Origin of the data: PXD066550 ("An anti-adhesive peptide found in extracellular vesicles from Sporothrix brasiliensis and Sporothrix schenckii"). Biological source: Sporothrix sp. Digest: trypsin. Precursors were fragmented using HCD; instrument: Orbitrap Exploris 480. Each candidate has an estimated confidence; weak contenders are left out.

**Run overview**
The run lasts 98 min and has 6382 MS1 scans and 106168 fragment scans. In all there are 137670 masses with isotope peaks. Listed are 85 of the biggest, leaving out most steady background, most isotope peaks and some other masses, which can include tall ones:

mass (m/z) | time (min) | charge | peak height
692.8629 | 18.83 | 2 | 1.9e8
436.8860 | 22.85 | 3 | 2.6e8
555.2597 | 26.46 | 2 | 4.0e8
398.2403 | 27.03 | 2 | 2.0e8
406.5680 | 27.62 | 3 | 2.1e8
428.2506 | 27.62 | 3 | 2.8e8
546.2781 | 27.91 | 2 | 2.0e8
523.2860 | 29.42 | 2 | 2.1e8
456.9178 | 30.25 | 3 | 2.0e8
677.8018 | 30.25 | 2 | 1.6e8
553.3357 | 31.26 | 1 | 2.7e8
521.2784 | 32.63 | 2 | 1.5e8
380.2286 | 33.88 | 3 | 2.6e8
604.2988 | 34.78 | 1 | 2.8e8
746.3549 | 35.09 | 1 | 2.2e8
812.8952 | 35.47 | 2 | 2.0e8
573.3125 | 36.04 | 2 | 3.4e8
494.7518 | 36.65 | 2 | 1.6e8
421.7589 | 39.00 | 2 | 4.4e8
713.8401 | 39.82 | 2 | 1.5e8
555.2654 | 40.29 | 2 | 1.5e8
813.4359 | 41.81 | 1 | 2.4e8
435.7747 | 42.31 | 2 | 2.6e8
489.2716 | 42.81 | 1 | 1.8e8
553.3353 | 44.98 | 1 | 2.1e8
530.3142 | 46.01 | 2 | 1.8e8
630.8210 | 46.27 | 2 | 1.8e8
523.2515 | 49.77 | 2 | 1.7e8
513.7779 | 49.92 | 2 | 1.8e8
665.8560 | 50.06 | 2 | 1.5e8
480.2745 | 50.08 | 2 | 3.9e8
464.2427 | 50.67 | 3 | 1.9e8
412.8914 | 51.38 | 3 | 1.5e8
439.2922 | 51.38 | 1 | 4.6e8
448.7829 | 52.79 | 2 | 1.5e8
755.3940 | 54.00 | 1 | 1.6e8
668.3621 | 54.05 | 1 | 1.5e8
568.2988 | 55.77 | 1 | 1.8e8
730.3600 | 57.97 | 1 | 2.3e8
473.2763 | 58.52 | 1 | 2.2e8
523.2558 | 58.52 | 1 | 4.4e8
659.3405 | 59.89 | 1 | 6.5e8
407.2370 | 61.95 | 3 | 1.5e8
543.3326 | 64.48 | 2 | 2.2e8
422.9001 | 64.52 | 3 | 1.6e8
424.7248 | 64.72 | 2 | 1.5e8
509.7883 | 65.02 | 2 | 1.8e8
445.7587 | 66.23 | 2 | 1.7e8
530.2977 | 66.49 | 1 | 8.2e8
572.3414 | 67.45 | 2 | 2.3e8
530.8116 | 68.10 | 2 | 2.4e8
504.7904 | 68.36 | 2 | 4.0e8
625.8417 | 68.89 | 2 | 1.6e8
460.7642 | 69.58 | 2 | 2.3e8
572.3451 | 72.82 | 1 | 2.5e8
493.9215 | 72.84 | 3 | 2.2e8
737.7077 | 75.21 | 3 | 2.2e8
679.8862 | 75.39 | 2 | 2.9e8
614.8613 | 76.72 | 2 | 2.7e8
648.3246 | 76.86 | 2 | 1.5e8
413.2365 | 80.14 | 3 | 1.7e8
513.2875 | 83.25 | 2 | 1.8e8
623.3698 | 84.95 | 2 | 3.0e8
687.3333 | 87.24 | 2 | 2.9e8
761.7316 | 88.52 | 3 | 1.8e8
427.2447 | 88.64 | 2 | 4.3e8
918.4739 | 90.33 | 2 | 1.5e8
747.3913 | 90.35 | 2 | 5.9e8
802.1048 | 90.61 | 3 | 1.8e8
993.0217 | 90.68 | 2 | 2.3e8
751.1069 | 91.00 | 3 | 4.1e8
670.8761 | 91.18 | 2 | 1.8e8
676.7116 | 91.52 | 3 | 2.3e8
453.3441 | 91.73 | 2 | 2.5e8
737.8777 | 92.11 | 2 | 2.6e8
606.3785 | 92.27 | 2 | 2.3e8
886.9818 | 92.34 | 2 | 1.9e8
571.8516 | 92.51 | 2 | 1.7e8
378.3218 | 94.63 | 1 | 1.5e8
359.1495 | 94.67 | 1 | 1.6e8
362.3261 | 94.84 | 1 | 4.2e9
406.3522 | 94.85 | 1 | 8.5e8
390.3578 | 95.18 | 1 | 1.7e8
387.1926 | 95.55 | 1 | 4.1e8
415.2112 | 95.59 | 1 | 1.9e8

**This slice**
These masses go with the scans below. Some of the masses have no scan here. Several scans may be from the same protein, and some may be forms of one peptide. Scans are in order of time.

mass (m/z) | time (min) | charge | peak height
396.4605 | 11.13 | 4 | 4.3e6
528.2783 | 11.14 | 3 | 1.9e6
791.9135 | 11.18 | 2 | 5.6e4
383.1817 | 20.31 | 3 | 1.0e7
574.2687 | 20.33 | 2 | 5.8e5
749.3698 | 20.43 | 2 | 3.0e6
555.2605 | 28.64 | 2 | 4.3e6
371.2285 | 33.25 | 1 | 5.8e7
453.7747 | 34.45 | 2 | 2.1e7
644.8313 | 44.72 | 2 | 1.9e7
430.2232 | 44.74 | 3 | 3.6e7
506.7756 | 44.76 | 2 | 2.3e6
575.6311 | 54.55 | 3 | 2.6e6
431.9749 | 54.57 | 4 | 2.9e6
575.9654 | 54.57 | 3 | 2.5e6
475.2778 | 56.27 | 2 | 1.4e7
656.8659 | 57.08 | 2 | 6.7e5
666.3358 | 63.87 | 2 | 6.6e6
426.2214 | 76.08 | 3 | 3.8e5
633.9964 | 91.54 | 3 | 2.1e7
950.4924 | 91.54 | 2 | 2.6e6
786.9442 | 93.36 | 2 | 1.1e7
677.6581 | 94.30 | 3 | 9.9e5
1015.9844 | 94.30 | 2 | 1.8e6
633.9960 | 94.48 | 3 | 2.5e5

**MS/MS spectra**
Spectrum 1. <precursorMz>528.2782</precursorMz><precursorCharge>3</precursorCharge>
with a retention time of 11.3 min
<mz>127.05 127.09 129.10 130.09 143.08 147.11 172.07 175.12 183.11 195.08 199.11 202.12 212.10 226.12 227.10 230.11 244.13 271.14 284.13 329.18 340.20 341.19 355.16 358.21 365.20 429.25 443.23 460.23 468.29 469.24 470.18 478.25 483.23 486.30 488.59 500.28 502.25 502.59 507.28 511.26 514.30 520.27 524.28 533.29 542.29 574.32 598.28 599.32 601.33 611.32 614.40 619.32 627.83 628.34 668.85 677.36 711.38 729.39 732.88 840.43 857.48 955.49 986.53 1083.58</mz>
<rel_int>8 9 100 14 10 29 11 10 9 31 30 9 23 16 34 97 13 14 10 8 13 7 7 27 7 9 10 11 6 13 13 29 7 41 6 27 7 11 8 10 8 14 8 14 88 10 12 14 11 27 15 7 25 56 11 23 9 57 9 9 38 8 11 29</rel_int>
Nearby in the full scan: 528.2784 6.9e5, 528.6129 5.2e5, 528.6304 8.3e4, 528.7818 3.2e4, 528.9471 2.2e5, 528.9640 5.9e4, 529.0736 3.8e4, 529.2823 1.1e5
Ranked matches:
  TQVGNPEGADKPNKK (99%)
Source protein: Fructose-bisphosphate aldolase (FBA1_1, A0ABP0ARU0, Sporothrix eucalyptigena)
Explained peaks: 129.10 y1-H2O, 130.09 y1-NH3, 147.11 y1, 172.07 internal-GN, 199.11 internal-PE-CO, 202.12 a2, 212.10 b2-H2O, 227.10 internal-PE, 230.11 b2, 244.13 internal-DK, 271.14 internal-VGN, 284.13 internal-PEG, 329.18 b3, 340.20 internal-KPN, 355.16 internal-PEGA, 429.25 y8^2, 468.29 y4-H2O, 486.30 y4, 533.29 y10-H2O^2, 542.29 y10^2, 598.28 internal-PEGADK, 599.32 y11^2, 614.40 y5, 619.32 y12-NH3^2, 627.83 y12^2, 668.85 y13-NH3^2, 677.36 y13^2, 732.88 y14-NH3^2, 857.48 y8, 986.53 y9, 1083.58 y10

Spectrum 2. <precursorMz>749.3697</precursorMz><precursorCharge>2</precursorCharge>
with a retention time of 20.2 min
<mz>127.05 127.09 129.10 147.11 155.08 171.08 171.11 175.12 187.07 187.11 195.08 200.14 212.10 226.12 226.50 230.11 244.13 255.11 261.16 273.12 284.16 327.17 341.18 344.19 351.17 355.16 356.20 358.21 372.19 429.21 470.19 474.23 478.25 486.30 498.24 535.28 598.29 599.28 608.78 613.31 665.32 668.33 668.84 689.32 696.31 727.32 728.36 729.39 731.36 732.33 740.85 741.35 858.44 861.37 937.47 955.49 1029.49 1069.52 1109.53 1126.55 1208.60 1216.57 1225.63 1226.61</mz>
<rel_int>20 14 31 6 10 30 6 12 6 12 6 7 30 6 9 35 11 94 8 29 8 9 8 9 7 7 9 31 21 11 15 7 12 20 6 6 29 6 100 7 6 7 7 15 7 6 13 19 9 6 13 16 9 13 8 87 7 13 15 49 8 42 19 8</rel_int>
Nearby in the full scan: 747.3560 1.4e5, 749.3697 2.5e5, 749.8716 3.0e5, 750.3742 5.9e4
Ranked matches:
  (carb)-TQVGNPEGADKPNK (90%)
Source protein: Fructose-bisphosphate aldolase (FBA1_1, A0ABP0ARU0, Sporothrix eucalyptigena)
Explained peaks: 129.10 y1-H2O, 147.11 y1, 187.07 internal-EG, 212.10 internal-NP, 244.13 y2-NH3, 255.11 b2-H2O, 261.16 y2, 273.12 b2, 341.18 y3-NH3, 344.19 a3, 355.16 b3-NH3, 356.20 y7-H2O^2, 358.21 y3, 372.19 b3, 429.21 b4, 470.19 internal-PEGAD, 478.25 y9^2, 486.30 y4, 535.28 y10^2, 598.29 internal-PEGADK, 613.31 y12^2, 668.33 y13-H2O^2, 668.84 y13-NH3^2, 729.39 y7, 740.85 precursor-NH3^2, 741.35 precursor-NH3^2 iso1, 858.44 y8, 937.47 y9-H2O, 955.49 y9, 1069.52 y10, 1109.53 y11-NH3, 1126.55 y11, 1208.60 y12-NH3, 1225.63 y12

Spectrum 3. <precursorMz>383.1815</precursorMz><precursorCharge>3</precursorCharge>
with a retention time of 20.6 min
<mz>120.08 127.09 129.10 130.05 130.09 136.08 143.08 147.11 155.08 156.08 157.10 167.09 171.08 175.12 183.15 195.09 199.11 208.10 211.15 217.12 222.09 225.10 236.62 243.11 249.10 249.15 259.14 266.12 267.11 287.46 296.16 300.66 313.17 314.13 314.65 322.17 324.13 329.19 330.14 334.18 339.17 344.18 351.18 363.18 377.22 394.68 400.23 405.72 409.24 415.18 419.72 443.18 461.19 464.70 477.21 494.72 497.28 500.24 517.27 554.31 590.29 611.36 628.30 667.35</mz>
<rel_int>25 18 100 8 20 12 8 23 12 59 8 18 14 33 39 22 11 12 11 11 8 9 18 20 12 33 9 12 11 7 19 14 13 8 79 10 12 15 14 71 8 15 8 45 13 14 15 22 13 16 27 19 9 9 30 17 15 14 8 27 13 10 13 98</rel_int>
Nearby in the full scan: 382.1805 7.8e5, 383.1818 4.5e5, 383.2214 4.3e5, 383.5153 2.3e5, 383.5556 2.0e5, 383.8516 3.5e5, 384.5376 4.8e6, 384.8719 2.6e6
Ranked matches:
  EHGHPLFSSH (99%)
Source protein: Fructose-bisphosphate aldolase (FBA1_1, A0ABP0ARU0, Sporothrix eucalyptigena)
Explained peaks: 120.08 Imm-F, 156.08 y1, 222.09 b4-H2O^2, 225.10 y2-H2O, 243.11 y2, 249.10 b2-H2O, 267.11 b2, 324.13 b3, 330.14 y3, 344.18 y6^2, 443.18 b4-H2O, 461.19 b4, 477.21 y4, 590.29 y5

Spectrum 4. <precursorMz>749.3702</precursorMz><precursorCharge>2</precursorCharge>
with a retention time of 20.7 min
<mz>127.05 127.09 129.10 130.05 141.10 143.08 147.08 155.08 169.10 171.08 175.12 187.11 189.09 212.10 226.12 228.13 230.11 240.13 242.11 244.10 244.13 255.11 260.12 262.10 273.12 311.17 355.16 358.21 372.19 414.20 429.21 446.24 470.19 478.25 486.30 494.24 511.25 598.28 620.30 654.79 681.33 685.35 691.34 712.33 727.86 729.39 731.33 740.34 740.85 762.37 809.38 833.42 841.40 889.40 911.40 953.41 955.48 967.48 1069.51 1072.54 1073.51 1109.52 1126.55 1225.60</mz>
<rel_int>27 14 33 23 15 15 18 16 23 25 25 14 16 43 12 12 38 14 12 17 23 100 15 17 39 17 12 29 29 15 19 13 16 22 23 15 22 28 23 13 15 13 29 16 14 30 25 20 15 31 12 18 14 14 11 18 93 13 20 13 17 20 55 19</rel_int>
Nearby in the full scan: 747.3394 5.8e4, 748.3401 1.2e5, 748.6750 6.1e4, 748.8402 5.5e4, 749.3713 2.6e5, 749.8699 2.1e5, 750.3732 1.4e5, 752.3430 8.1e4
The same precursor as scan 2. The peaks in common include that scan's b4, y3, y4, y7, y9, y9^2, y10 and y11.
Ranked matches:
  (carb)-TQVGNPEGADKPNK (85%)
Source protein: Fructose-bisphosphate aldolase (FBA1_1, A0ABP0ARU0, Sporothrix eucalyptigena)
Explained peaks: 129.10 y1-H2O, 244.13 y2-NH3, 255.11 b2-H2O, 273.12 b2, 355.16 b3-NH3, 358.21 y3, 372.19 b3, 429.21 b4, 478.25 y9^2, 486.30 y4, 598.28 internal-PEGADK, 729.39 y7, 740.85 precursor-NH3^2, 841.40 y8-NH3, 955.48 y9, 1069.51 y10, 1109.52 y11-NH3, 1126.55 y11, 1225.60 y12

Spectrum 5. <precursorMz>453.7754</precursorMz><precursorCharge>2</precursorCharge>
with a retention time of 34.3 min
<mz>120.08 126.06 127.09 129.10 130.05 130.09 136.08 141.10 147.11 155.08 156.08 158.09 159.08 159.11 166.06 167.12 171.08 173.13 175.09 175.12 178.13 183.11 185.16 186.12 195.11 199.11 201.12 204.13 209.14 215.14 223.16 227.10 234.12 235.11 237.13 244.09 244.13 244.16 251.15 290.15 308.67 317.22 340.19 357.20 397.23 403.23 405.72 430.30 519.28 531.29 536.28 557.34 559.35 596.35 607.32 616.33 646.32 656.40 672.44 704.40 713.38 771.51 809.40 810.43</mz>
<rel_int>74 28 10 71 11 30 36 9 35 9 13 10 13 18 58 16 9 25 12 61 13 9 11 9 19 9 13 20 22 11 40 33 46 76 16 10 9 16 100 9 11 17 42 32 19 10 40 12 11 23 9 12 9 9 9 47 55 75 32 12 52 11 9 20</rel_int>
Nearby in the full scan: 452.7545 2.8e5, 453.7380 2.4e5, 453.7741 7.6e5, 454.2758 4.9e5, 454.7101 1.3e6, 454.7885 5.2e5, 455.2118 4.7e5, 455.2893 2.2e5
Ranked matches:
  LHPELLGK (99%)
Source protein: Fructose-bisphosphate aldolase (FBA1_1, A0ABP0ARU0, Sporothrix eucalyptigena)
Explained peaks: 129.10 y1-H2O, 130.09 y1-NH3, 147.11 y1, 186.12 y2-H2O, 204.13 y2, 223.16 a2, 251.15 b2, 317.22 y3, 340.19 internal-PEL, 397.23 y7^2, 430.30 y4, 559.35 y5, 656.40 y6

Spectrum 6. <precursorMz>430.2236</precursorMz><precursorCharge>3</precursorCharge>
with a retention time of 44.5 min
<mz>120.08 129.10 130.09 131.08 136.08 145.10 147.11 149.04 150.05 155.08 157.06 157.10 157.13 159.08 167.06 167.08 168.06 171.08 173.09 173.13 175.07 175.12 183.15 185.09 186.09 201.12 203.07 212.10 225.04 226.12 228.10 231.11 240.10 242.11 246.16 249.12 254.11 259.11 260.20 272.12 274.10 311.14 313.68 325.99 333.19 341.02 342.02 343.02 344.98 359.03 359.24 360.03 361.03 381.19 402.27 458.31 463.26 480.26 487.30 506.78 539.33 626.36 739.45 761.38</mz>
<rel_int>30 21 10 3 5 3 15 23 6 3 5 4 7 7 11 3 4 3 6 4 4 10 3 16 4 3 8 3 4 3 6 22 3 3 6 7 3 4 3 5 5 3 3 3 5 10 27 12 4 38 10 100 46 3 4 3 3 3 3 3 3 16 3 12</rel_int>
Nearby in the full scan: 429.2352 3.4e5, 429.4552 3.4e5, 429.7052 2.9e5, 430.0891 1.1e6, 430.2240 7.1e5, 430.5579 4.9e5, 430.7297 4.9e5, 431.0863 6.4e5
Ranked matches:
  EFSDAISHGVVK (99%)
Source protein: Fructose-bisphosphate aldolase (FBA1_1, A0ABP0ARU0, Sporothrix eucalyptigena)
Explained peaks: 120.08 Imm-F, 129.10 y1-H2O, 130.09 y1-NH3, 147.11 y1, 173.13 y3^2, 249.12 a2, 259.11 b2-H2O, 313.68 y6^2, 402.27 y4, 463.26 y9^2, 506.78 y10^2, 539.33 y5, 626.36 y6, 739.45 y7

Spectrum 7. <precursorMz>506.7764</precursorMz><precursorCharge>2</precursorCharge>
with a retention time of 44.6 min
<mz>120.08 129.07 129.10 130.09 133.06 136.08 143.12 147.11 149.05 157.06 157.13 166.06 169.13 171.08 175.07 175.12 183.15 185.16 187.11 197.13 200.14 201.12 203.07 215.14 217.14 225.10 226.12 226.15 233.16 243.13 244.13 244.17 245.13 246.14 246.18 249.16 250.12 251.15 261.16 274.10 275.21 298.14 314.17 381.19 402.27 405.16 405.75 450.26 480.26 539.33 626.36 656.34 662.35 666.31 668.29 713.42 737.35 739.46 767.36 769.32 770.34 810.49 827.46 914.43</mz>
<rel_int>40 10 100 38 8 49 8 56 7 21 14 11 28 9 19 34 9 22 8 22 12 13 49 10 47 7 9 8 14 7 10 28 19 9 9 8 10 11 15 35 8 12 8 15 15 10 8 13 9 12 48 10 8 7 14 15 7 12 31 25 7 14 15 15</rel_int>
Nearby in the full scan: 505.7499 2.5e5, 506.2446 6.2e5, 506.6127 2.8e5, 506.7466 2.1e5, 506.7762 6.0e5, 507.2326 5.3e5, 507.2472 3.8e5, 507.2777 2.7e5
Relative to scan 6, this peptide measures about 276.11 Da lighter. The two peak together, so the shorter may have broken off the longer in the ion source. The peaks in common include scan 6's y1, y4, y5 and y6.
Ranked matches:
  SDAISHGVVK (99%)
Source protein: Fructose-bisphosphate aldolase (FBA1_1, A0ABP0ARU0, Sporothrix eucalyptigena)
Explained peaks: 129.10 y1-H2O, 130.09 y1-NH3, 147.11 y1, 175.07 a2, 203.07 b2, 246.18 y2, 274.10 b3, 381.19 internal-SHGV, 402.27 y4, 405.75 y8^2, 539.33 y5, 626.36 y6, 767.36 b8, 810.49 y8

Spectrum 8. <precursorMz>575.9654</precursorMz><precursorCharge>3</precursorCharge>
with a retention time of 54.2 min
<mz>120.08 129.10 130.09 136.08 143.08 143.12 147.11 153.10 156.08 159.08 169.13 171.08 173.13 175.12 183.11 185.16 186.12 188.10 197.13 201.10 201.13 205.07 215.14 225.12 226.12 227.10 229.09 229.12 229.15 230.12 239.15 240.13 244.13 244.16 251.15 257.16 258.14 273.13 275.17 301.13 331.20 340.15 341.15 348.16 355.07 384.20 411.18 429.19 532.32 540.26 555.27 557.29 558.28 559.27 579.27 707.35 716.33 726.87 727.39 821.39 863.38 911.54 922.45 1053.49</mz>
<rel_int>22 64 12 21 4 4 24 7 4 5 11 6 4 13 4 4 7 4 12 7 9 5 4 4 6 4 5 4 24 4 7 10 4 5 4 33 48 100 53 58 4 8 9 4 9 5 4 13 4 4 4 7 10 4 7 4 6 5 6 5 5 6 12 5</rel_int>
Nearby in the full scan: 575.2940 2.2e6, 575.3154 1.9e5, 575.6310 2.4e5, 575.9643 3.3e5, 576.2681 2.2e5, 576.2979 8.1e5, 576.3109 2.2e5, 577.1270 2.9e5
Ranked matches:
  SGKPVFFVFHGGSGSSK selected as M+1 (75%)
Source protein: Fructose-bisphosphate aldolase (FBA1_1, A0ABP0ARU0, Sporothrix eucalyptigena), if the peptide is right
Explained peaks: 120.08 Imm-F, 129.10 y1-H2O, 130.09 y1-NH3, 147.11 y1, 555.27 y11^2, 579.27 y7, 716.33 y8, 726.87 y14^2

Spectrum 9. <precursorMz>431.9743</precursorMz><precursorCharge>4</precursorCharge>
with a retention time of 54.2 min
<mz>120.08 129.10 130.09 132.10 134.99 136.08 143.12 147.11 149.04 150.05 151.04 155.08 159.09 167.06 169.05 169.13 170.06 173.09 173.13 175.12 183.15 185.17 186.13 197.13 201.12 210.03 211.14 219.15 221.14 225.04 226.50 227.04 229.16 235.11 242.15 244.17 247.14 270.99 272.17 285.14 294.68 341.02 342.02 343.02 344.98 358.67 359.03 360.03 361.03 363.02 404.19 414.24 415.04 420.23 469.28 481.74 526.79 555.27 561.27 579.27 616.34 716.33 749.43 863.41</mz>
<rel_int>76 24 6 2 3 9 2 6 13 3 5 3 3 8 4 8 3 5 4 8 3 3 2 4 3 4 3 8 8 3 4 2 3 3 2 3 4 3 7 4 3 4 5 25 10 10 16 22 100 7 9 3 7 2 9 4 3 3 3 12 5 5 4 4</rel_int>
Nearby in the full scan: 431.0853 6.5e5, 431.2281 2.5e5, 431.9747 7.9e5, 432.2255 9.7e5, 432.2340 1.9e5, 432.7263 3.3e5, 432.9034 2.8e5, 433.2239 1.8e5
Ranked matches:
  SGKPVFFVFHGGSGSSK (90%)
Source protein: Fructose-bisphosphate aldolase (FBA1_1, A0ABP0ARU0, Sporothrix eucalyptigena)
Explained peaks: 120.08 Imm-F, 129.10 y1-H2O, 130.09 y1-NH3, 147.11 y1, 358.67 y8^2, 469.28 b5, 481.74 y10^2, 555.27 y11^2, 561.27 y7-H2O, 579.27 y7, 616.34 b6, 716.33 y8, 863.41 y9

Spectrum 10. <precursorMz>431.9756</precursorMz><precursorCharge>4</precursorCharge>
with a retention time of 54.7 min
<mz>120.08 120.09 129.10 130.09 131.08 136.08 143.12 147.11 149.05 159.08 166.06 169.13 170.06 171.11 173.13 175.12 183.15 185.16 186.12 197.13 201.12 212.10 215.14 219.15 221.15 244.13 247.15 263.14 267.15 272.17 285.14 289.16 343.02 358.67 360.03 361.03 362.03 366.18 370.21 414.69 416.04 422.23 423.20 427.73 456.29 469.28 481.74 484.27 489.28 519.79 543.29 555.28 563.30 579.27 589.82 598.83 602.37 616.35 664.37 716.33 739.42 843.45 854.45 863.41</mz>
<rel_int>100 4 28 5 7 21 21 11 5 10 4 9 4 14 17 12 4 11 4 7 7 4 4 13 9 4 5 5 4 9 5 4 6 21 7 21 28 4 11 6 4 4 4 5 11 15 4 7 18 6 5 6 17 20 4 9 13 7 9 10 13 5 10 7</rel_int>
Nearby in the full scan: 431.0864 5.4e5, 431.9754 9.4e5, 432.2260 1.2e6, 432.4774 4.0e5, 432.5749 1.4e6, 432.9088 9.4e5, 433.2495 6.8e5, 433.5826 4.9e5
The same precursor as scan 9. Shared peaks include that scan's b6, y1, y7, y8, y8^2, y9, y10^2 and y11^2.
Ranked matches:
  SGKPVFFVFHGGSGSSK (99%)
Source protein: Fructose-bisphosphate aldolase (FBA1_1, A0ABP0ARU0, Sporothrix eucalyptigena)
Explained peaks: 120.08 Imm-F, 129.10 y1-H2O, 130.09 y1-NH3, 147.11 y1, 358.67 y8^2, 370.21 b4, 423.20 y9-H2O^2, 469.28 b5, 481.74 y10^2, 555.28 y11^2, 579.27 y7, 616.35 b6, 716.33 y8, 863.41 y9

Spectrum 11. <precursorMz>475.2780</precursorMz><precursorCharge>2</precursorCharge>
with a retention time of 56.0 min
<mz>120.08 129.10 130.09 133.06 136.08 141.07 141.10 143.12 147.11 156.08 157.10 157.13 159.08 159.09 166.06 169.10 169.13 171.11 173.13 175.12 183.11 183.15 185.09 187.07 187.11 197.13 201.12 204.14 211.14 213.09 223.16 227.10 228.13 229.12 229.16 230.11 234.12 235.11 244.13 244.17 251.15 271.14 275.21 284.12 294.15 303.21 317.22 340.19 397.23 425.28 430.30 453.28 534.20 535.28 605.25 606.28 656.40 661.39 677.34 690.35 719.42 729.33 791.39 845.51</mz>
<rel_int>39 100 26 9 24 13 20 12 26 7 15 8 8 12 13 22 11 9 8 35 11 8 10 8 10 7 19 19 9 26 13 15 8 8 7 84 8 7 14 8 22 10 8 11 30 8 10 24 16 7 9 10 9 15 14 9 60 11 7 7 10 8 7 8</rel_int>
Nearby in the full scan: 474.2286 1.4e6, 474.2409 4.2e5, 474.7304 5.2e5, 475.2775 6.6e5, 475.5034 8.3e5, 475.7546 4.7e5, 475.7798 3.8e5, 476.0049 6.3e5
Relative to scan 5, the neutral mass is about 43.01 Da heavier. The peaks in common include that scan's y1, y2, y3, y4, y6 and y7^2. Shifted by that mass: that scan's b2 to 294.15.
Ranked matches:
  (carb)-LHPELLGK (90%)
Source protein: Fructose-bisphosphate aldolase (FBA1_1, A0ABP0ARU0, Sporothrix eucalyptigena)
Explained peaks: 129.10 a1, 130.09 y1-NH3, 147.11 y1, 157.10 b1, 187.11 y2-NH3, 204.14 y2, 294.15 b2, 317.22 y3, 340.19 internal-PEL, 397.23 y7^2, 430.30 y4, 453.28 internal-PELL, 656.40 y6

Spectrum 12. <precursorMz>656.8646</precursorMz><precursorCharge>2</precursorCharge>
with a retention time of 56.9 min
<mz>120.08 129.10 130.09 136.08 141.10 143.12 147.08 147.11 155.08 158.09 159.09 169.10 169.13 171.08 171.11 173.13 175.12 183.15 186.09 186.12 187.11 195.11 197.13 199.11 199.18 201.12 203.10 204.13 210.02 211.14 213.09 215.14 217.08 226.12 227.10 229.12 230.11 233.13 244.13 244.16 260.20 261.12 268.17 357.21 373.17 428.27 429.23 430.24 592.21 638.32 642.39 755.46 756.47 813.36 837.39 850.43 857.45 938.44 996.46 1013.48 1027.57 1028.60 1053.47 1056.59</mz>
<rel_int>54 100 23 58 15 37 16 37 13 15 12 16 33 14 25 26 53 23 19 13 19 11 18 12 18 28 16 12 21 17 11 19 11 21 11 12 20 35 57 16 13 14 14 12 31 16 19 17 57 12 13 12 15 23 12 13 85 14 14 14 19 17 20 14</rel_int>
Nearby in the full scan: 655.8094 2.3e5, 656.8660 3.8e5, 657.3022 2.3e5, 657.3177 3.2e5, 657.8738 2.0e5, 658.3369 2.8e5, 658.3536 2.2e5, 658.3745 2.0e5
Ranked matches:
  NAASDVIVLPASR (50%)
Source protein: GPI inositol-deacylase (BST1, A0ABP0BJB8, Sporothrix eucalyptigena), if the peptide is right
Explained peaks: 158.09 a2, 175.12 y1, 186.09 b2, 430.24 y4, 642.39 y6, 755.46 y7, 1056.59 y10

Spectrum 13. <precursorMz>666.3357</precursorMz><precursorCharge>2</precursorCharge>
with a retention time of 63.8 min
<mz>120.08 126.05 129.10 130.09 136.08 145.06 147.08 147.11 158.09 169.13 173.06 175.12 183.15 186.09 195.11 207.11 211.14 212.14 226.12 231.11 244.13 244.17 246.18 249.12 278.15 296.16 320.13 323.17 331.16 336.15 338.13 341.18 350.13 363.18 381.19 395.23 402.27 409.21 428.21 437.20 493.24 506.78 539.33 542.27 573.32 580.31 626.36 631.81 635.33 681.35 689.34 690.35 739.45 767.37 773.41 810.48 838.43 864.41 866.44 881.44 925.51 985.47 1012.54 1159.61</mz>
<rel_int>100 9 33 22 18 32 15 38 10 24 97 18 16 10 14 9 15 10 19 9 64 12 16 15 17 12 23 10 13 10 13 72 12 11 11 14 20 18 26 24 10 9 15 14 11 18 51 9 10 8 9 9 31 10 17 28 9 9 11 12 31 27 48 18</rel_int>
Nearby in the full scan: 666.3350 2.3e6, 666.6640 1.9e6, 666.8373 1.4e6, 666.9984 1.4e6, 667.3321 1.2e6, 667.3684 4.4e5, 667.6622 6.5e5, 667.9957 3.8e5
Relative to scan 6, this peptide measures about 43.01 Da heavier. Recurring here: that scan's y1, y4, y5, y6, y7 and y10^2.
Ranked matches:
  (carb)-EFSDAISHGVVK (90%)
Source protein: Fructose-bisphosphate aldolase (FBA1_1, A0ABP0ARU0, Sporothrix eucalyptigena)
Explained peaks: 120.08 Imm-F, 129.10 y1-H2O, 130.09 y1-NH3, 145.06 a1, 147.11 y1, 173.06 b1, 246.18 y2, 320.13 b2, 350.13 internal-FSD, 381.19 internal-SHGV, 402.27 y4, 506.78 y10^2, 539.33 y5, 580.31 y11^2, 626.36 y6, 739.45 y7, 810.48 y8, 925.51 y9, 1012.54 y10, 1159.61 y11

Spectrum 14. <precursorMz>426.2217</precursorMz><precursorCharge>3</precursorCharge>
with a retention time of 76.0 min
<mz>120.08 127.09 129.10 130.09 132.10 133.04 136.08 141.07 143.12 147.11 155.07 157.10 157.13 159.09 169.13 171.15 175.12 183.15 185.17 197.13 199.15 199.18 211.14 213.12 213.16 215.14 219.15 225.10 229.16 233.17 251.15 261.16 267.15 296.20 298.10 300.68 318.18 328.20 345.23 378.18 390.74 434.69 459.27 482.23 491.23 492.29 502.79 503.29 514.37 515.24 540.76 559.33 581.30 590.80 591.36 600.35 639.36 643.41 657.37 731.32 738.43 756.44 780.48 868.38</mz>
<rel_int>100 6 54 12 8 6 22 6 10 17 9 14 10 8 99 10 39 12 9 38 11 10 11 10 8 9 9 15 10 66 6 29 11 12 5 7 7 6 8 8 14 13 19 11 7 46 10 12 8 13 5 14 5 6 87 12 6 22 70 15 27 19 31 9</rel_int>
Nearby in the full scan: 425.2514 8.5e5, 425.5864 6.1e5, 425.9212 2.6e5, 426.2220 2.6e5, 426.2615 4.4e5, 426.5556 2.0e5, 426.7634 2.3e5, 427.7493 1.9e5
Ranked matches:
  PVVLHTDHC(cam)AK (99%)
Source protein: Fructose-bisphosphate aldolase (FBA1_1, A0ABP0ARU0, Sporothrix eucalyptigena)
Explained peaks: 129.10 y1-H2O, 130.09 y1-NH3, 133.04 Imm-C(cam), 147.11 y1, 169.13 a2, 197.13 b2, 296.20 b3, 378.18 y3, 434.69 y7^2, 482.23 y8-H2O^2, 491.23 y8^2, 515.24 y4, 540.76 y9^2, 581.30 y10-H2O^2, 731.32 y6, 868.38 y7

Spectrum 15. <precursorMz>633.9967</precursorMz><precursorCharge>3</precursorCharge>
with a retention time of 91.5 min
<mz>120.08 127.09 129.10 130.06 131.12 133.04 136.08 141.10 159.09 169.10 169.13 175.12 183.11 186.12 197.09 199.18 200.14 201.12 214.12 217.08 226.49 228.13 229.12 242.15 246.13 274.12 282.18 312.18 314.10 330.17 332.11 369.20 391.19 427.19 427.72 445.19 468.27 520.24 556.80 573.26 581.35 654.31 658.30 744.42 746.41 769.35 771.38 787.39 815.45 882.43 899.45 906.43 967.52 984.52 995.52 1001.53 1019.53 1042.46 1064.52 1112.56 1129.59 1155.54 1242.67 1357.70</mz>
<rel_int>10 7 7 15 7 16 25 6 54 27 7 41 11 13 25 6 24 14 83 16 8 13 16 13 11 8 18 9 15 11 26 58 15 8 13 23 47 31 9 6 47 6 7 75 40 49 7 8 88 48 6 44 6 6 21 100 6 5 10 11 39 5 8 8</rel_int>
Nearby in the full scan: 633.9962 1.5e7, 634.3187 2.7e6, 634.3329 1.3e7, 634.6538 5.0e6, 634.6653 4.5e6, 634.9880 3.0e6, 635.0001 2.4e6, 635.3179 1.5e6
Ranked matches:
  VNLDTDLQWAYLVGHR (99%)
Source protein: Fructose-bisphosphate aldolase (FBA1_1, A0ABP0ARU0, Sporothrix eucalyptigena)
Explained peaks: 136.08 Imm-Y, 159.09 Imm-W, 175.12 y1, 186.12 a2, 197.09 b2-NH3, 200.14 internal-NL-CO, 201.12 internal-LD-CO, 214.12 b2, 217.08 internal-DT, 228.13 internal-NL, 229.12 internal-LD, 242.15 internal-LQ, 312.18 y2, 314.10 internal-DTD-H2O, 330.17 internal-LDT, 332.11 internal-DTD, 369.20 y3, 445.19 internal-LDTD, 468.27 y4, 581.35 y5, 658.30 b6, 744.42 y6, 787.39 y13^2, 815.45 y7, 882.43 b8-NH3, 899.45 b8, 1001.53 y8, 1112.56 y9-NH3, 1129.59 y9, 1242.67 y10, 1357.70 y11
Another precursor seems to contribute: GPVREDDILC(cam)LLESER (3+, m/z 634.32): 391.19 y3, 520.24 y4, 746.41 y6, 769.35 b7, 906.43 y7, 995.52 b9, 1155.54 b10

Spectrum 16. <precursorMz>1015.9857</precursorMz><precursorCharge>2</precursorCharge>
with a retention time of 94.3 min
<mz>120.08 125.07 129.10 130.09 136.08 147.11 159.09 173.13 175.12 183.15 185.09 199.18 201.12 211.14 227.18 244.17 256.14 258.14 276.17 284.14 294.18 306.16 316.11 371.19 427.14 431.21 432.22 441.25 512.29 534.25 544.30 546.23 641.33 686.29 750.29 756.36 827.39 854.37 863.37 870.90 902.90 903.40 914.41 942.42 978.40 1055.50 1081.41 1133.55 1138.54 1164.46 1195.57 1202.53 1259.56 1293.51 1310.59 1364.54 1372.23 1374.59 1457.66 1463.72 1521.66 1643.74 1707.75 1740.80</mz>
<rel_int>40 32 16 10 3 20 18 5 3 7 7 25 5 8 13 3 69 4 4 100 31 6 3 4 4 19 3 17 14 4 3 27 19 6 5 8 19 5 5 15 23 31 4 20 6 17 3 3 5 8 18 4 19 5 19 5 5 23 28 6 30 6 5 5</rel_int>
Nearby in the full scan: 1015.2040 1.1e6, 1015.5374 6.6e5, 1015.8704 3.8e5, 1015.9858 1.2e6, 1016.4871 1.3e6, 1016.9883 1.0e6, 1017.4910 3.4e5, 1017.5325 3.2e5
Ranked matches:
  LLPWFDGM(ox)LDADEAFFK (99%)
Source protein: Fructose-bisphosphate aldolase (FBA1_1, A0ABP0ARU0, Sporothrix eucalyptigena)
Explained peaks: 120.08 Imm-F, 129.10 y1-H2O, 130.09 y1-NH3, 147.11 y1, 159.09 Imm-W, 183.15 internal-LP-CO, 199.18 a2, 211.14 internal-LP, 227.18 b2, 256.14 internal-PW-CO, 276.17 y2-H2O, 284.14 internal-PW, 294.18 y2, 316.11 internal-ADE, 431.21 internal-PWF, 441.25 y3, 512.29 y4, 546.23 internal-PWFD, 641.33 y5, 750.29 internal-PWFDGM(ox), 756.36 y6, 827.39 y7, 854.37 y14^2, 870.90 y15-CH4SO^2, 902.90 y15^2, 903.40 y15^2 iso1, 942.42 y8, 1055.50 y9, 1138.54 y10-CH4SO, 1195.57 y11-CH4SO, 1202.53 y10, 1259.56 y11, 1310.59 y12-CH4SO, 1374.59 y12, 1457.66 y13-CH4SO, 1521.66 y13, 1643.74 y14-CH4SO, 1707.75 y14, 1740.80 y15-CH4SO

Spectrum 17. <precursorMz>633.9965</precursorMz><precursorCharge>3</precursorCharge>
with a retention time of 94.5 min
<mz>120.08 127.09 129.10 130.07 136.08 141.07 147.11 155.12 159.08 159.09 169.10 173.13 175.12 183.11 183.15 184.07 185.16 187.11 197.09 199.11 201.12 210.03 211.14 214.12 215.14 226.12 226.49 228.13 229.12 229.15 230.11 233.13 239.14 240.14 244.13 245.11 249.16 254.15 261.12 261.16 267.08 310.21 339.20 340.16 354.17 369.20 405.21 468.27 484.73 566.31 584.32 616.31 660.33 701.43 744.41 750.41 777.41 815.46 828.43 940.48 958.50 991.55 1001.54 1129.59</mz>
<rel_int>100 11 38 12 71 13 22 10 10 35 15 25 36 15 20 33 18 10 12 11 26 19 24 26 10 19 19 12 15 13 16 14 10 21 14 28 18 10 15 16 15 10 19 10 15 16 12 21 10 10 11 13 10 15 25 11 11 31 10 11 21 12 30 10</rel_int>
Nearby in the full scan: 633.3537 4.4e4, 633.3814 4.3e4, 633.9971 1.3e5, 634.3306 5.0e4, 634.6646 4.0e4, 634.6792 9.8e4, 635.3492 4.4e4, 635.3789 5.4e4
The same precursor as scan 15, but 3 min later. The peaks in common include that scan's b2, y1, y3, y4, y6, y7, y8 and y9.
Ranked matches:
  VNLDTDLQWAYLVGHR (99%)
Source protein: Fructose-bisphosphate aldolase (FBA1_1, A0ABP0ARU0, Sporothrix eucalyptigena)
Explained peaks: 136.08 Imm-Y, 159.09 Imm-W, 175.12 y1, 197.09 b2-NH3, 214.12 b2, 369.20 y3, 468.27 y4, 744.41 y6, 815.46 y7, 1001.54 y8, 1129.59 y9

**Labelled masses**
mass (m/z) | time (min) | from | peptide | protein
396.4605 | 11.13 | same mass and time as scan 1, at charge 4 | TQVGNPEGADKPNKK | Fructose-bisphosphate aldolase (A0ABP0ARU0)
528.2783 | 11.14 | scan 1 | TQVGNPEGADKPNKK | Fructose-bisphosphate aldolase (A0ABP0ARU0)
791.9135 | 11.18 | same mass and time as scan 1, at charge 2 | TQVGNPEGADKPNKK | Fructose-bisphosphate aldolase (A0ABP0ARU0)
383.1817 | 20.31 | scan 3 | EHGHPLFSSH | Fructose-bisphosphate aldolase (A0ABP0ARU0)
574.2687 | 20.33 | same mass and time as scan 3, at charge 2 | EHGHPLFSSH | Fructose-bisphosphate aldolase (A0ABP0ARU0)
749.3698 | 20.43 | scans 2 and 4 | (carb)-TQVGNPEGADKPNK | Fructose-bisphosphate aldolase (A0ABP0ARU0)
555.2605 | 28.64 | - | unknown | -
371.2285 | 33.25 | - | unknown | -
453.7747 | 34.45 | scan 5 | LHPELLGK | Fructose-bisphosphate aldolase (A0ABP0ARU0)
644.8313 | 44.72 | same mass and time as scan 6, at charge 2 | EFSDAISHGVVK | Fructose-bisphosphate aldolase (A0ABP0ARU0)
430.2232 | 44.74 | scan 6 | EFSDAISHGVVK | Fructose-bisphosphate aldolase (A0ABP0ARU0)
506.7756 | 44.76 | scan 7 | SDAISHGVVK | Fructose-bisphosphate aldolase (A0ABP0ARU0)
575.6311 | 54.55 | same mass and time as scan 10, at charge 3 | SGKPVFFVFHGGSGSSK | Fructose-bisphosphate aldolase (A0ABP0ARU0)
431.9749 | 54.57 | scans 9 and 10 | SGKPVFFVFHGGSGSSK | Fructose-bisphosphate aldolase (A0ABP0ARU0)
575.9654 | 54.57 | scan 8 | SGKPVFFVFHGGSGSSK selected as M+1 (uncertain) | Fructose-bisphosphate aldolase (A0ABP0ARU0), if the peptide is right
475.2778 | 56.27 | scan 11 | (carb)-LHPELLGK | Fructose-bisphosphate aldolase (A0ABP0ARU0)
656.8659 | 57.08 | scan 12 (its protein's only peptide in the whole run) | NAASDVIVLPASR (uncertain) | BST1, if the peptide is right (rests on one peptide)
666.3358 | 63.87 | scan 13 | (carb)-EFSDAISHGVVK | Fructose-bisphosphate aldolase (A0ABP0ARU0)
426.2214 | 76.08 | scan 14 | PVVLHTDHC(cam)AK | Fructose-bisphosphate aldolase (A0ABP0ARU0)
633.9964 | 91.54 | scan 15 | VNLDTDLQWAYLVGHR | Fructose-bisphosphate aldolase (A0ABP0ARU0)
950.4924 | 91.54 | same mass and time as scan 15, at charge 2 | VNLDTDLQWAYLVGHR | Fructose-bisphosphate aldolase (A0ABP0ARU0)
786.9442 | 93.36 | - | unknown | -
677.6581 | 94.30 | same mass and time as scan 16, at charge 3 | LLPWFDGM(ox)LDADEAFFK | Fructose-bisphosphate aldolase (A0ABP0ARU0)
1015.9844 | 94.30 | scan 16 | LLPWFDGM(ox)LDADEAFFK | Fructose-bisphosphate aldolase (A0ABP0ARU0)
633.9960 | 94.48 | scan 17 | VNLDTDLQWAYLVGHR | Fructose-bisphosphate aldolase (A0ABP0ARU0)

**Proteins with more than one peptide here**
- Scans 1, 2, 3, 4, 5, 6, 7, 9, 10, 11, 13, 14, 15, 16 and 17: 10 peptides of Fructose-bisphosphate aldolase (FBA1_1, A0ABP0ARU0, Sporothrix eucalyptigena). These scans cover residues 106-116, 118-144, 239-246, 259-275, 277-304 and 316-330 of its 362 residues. Scan 8 may belong here too.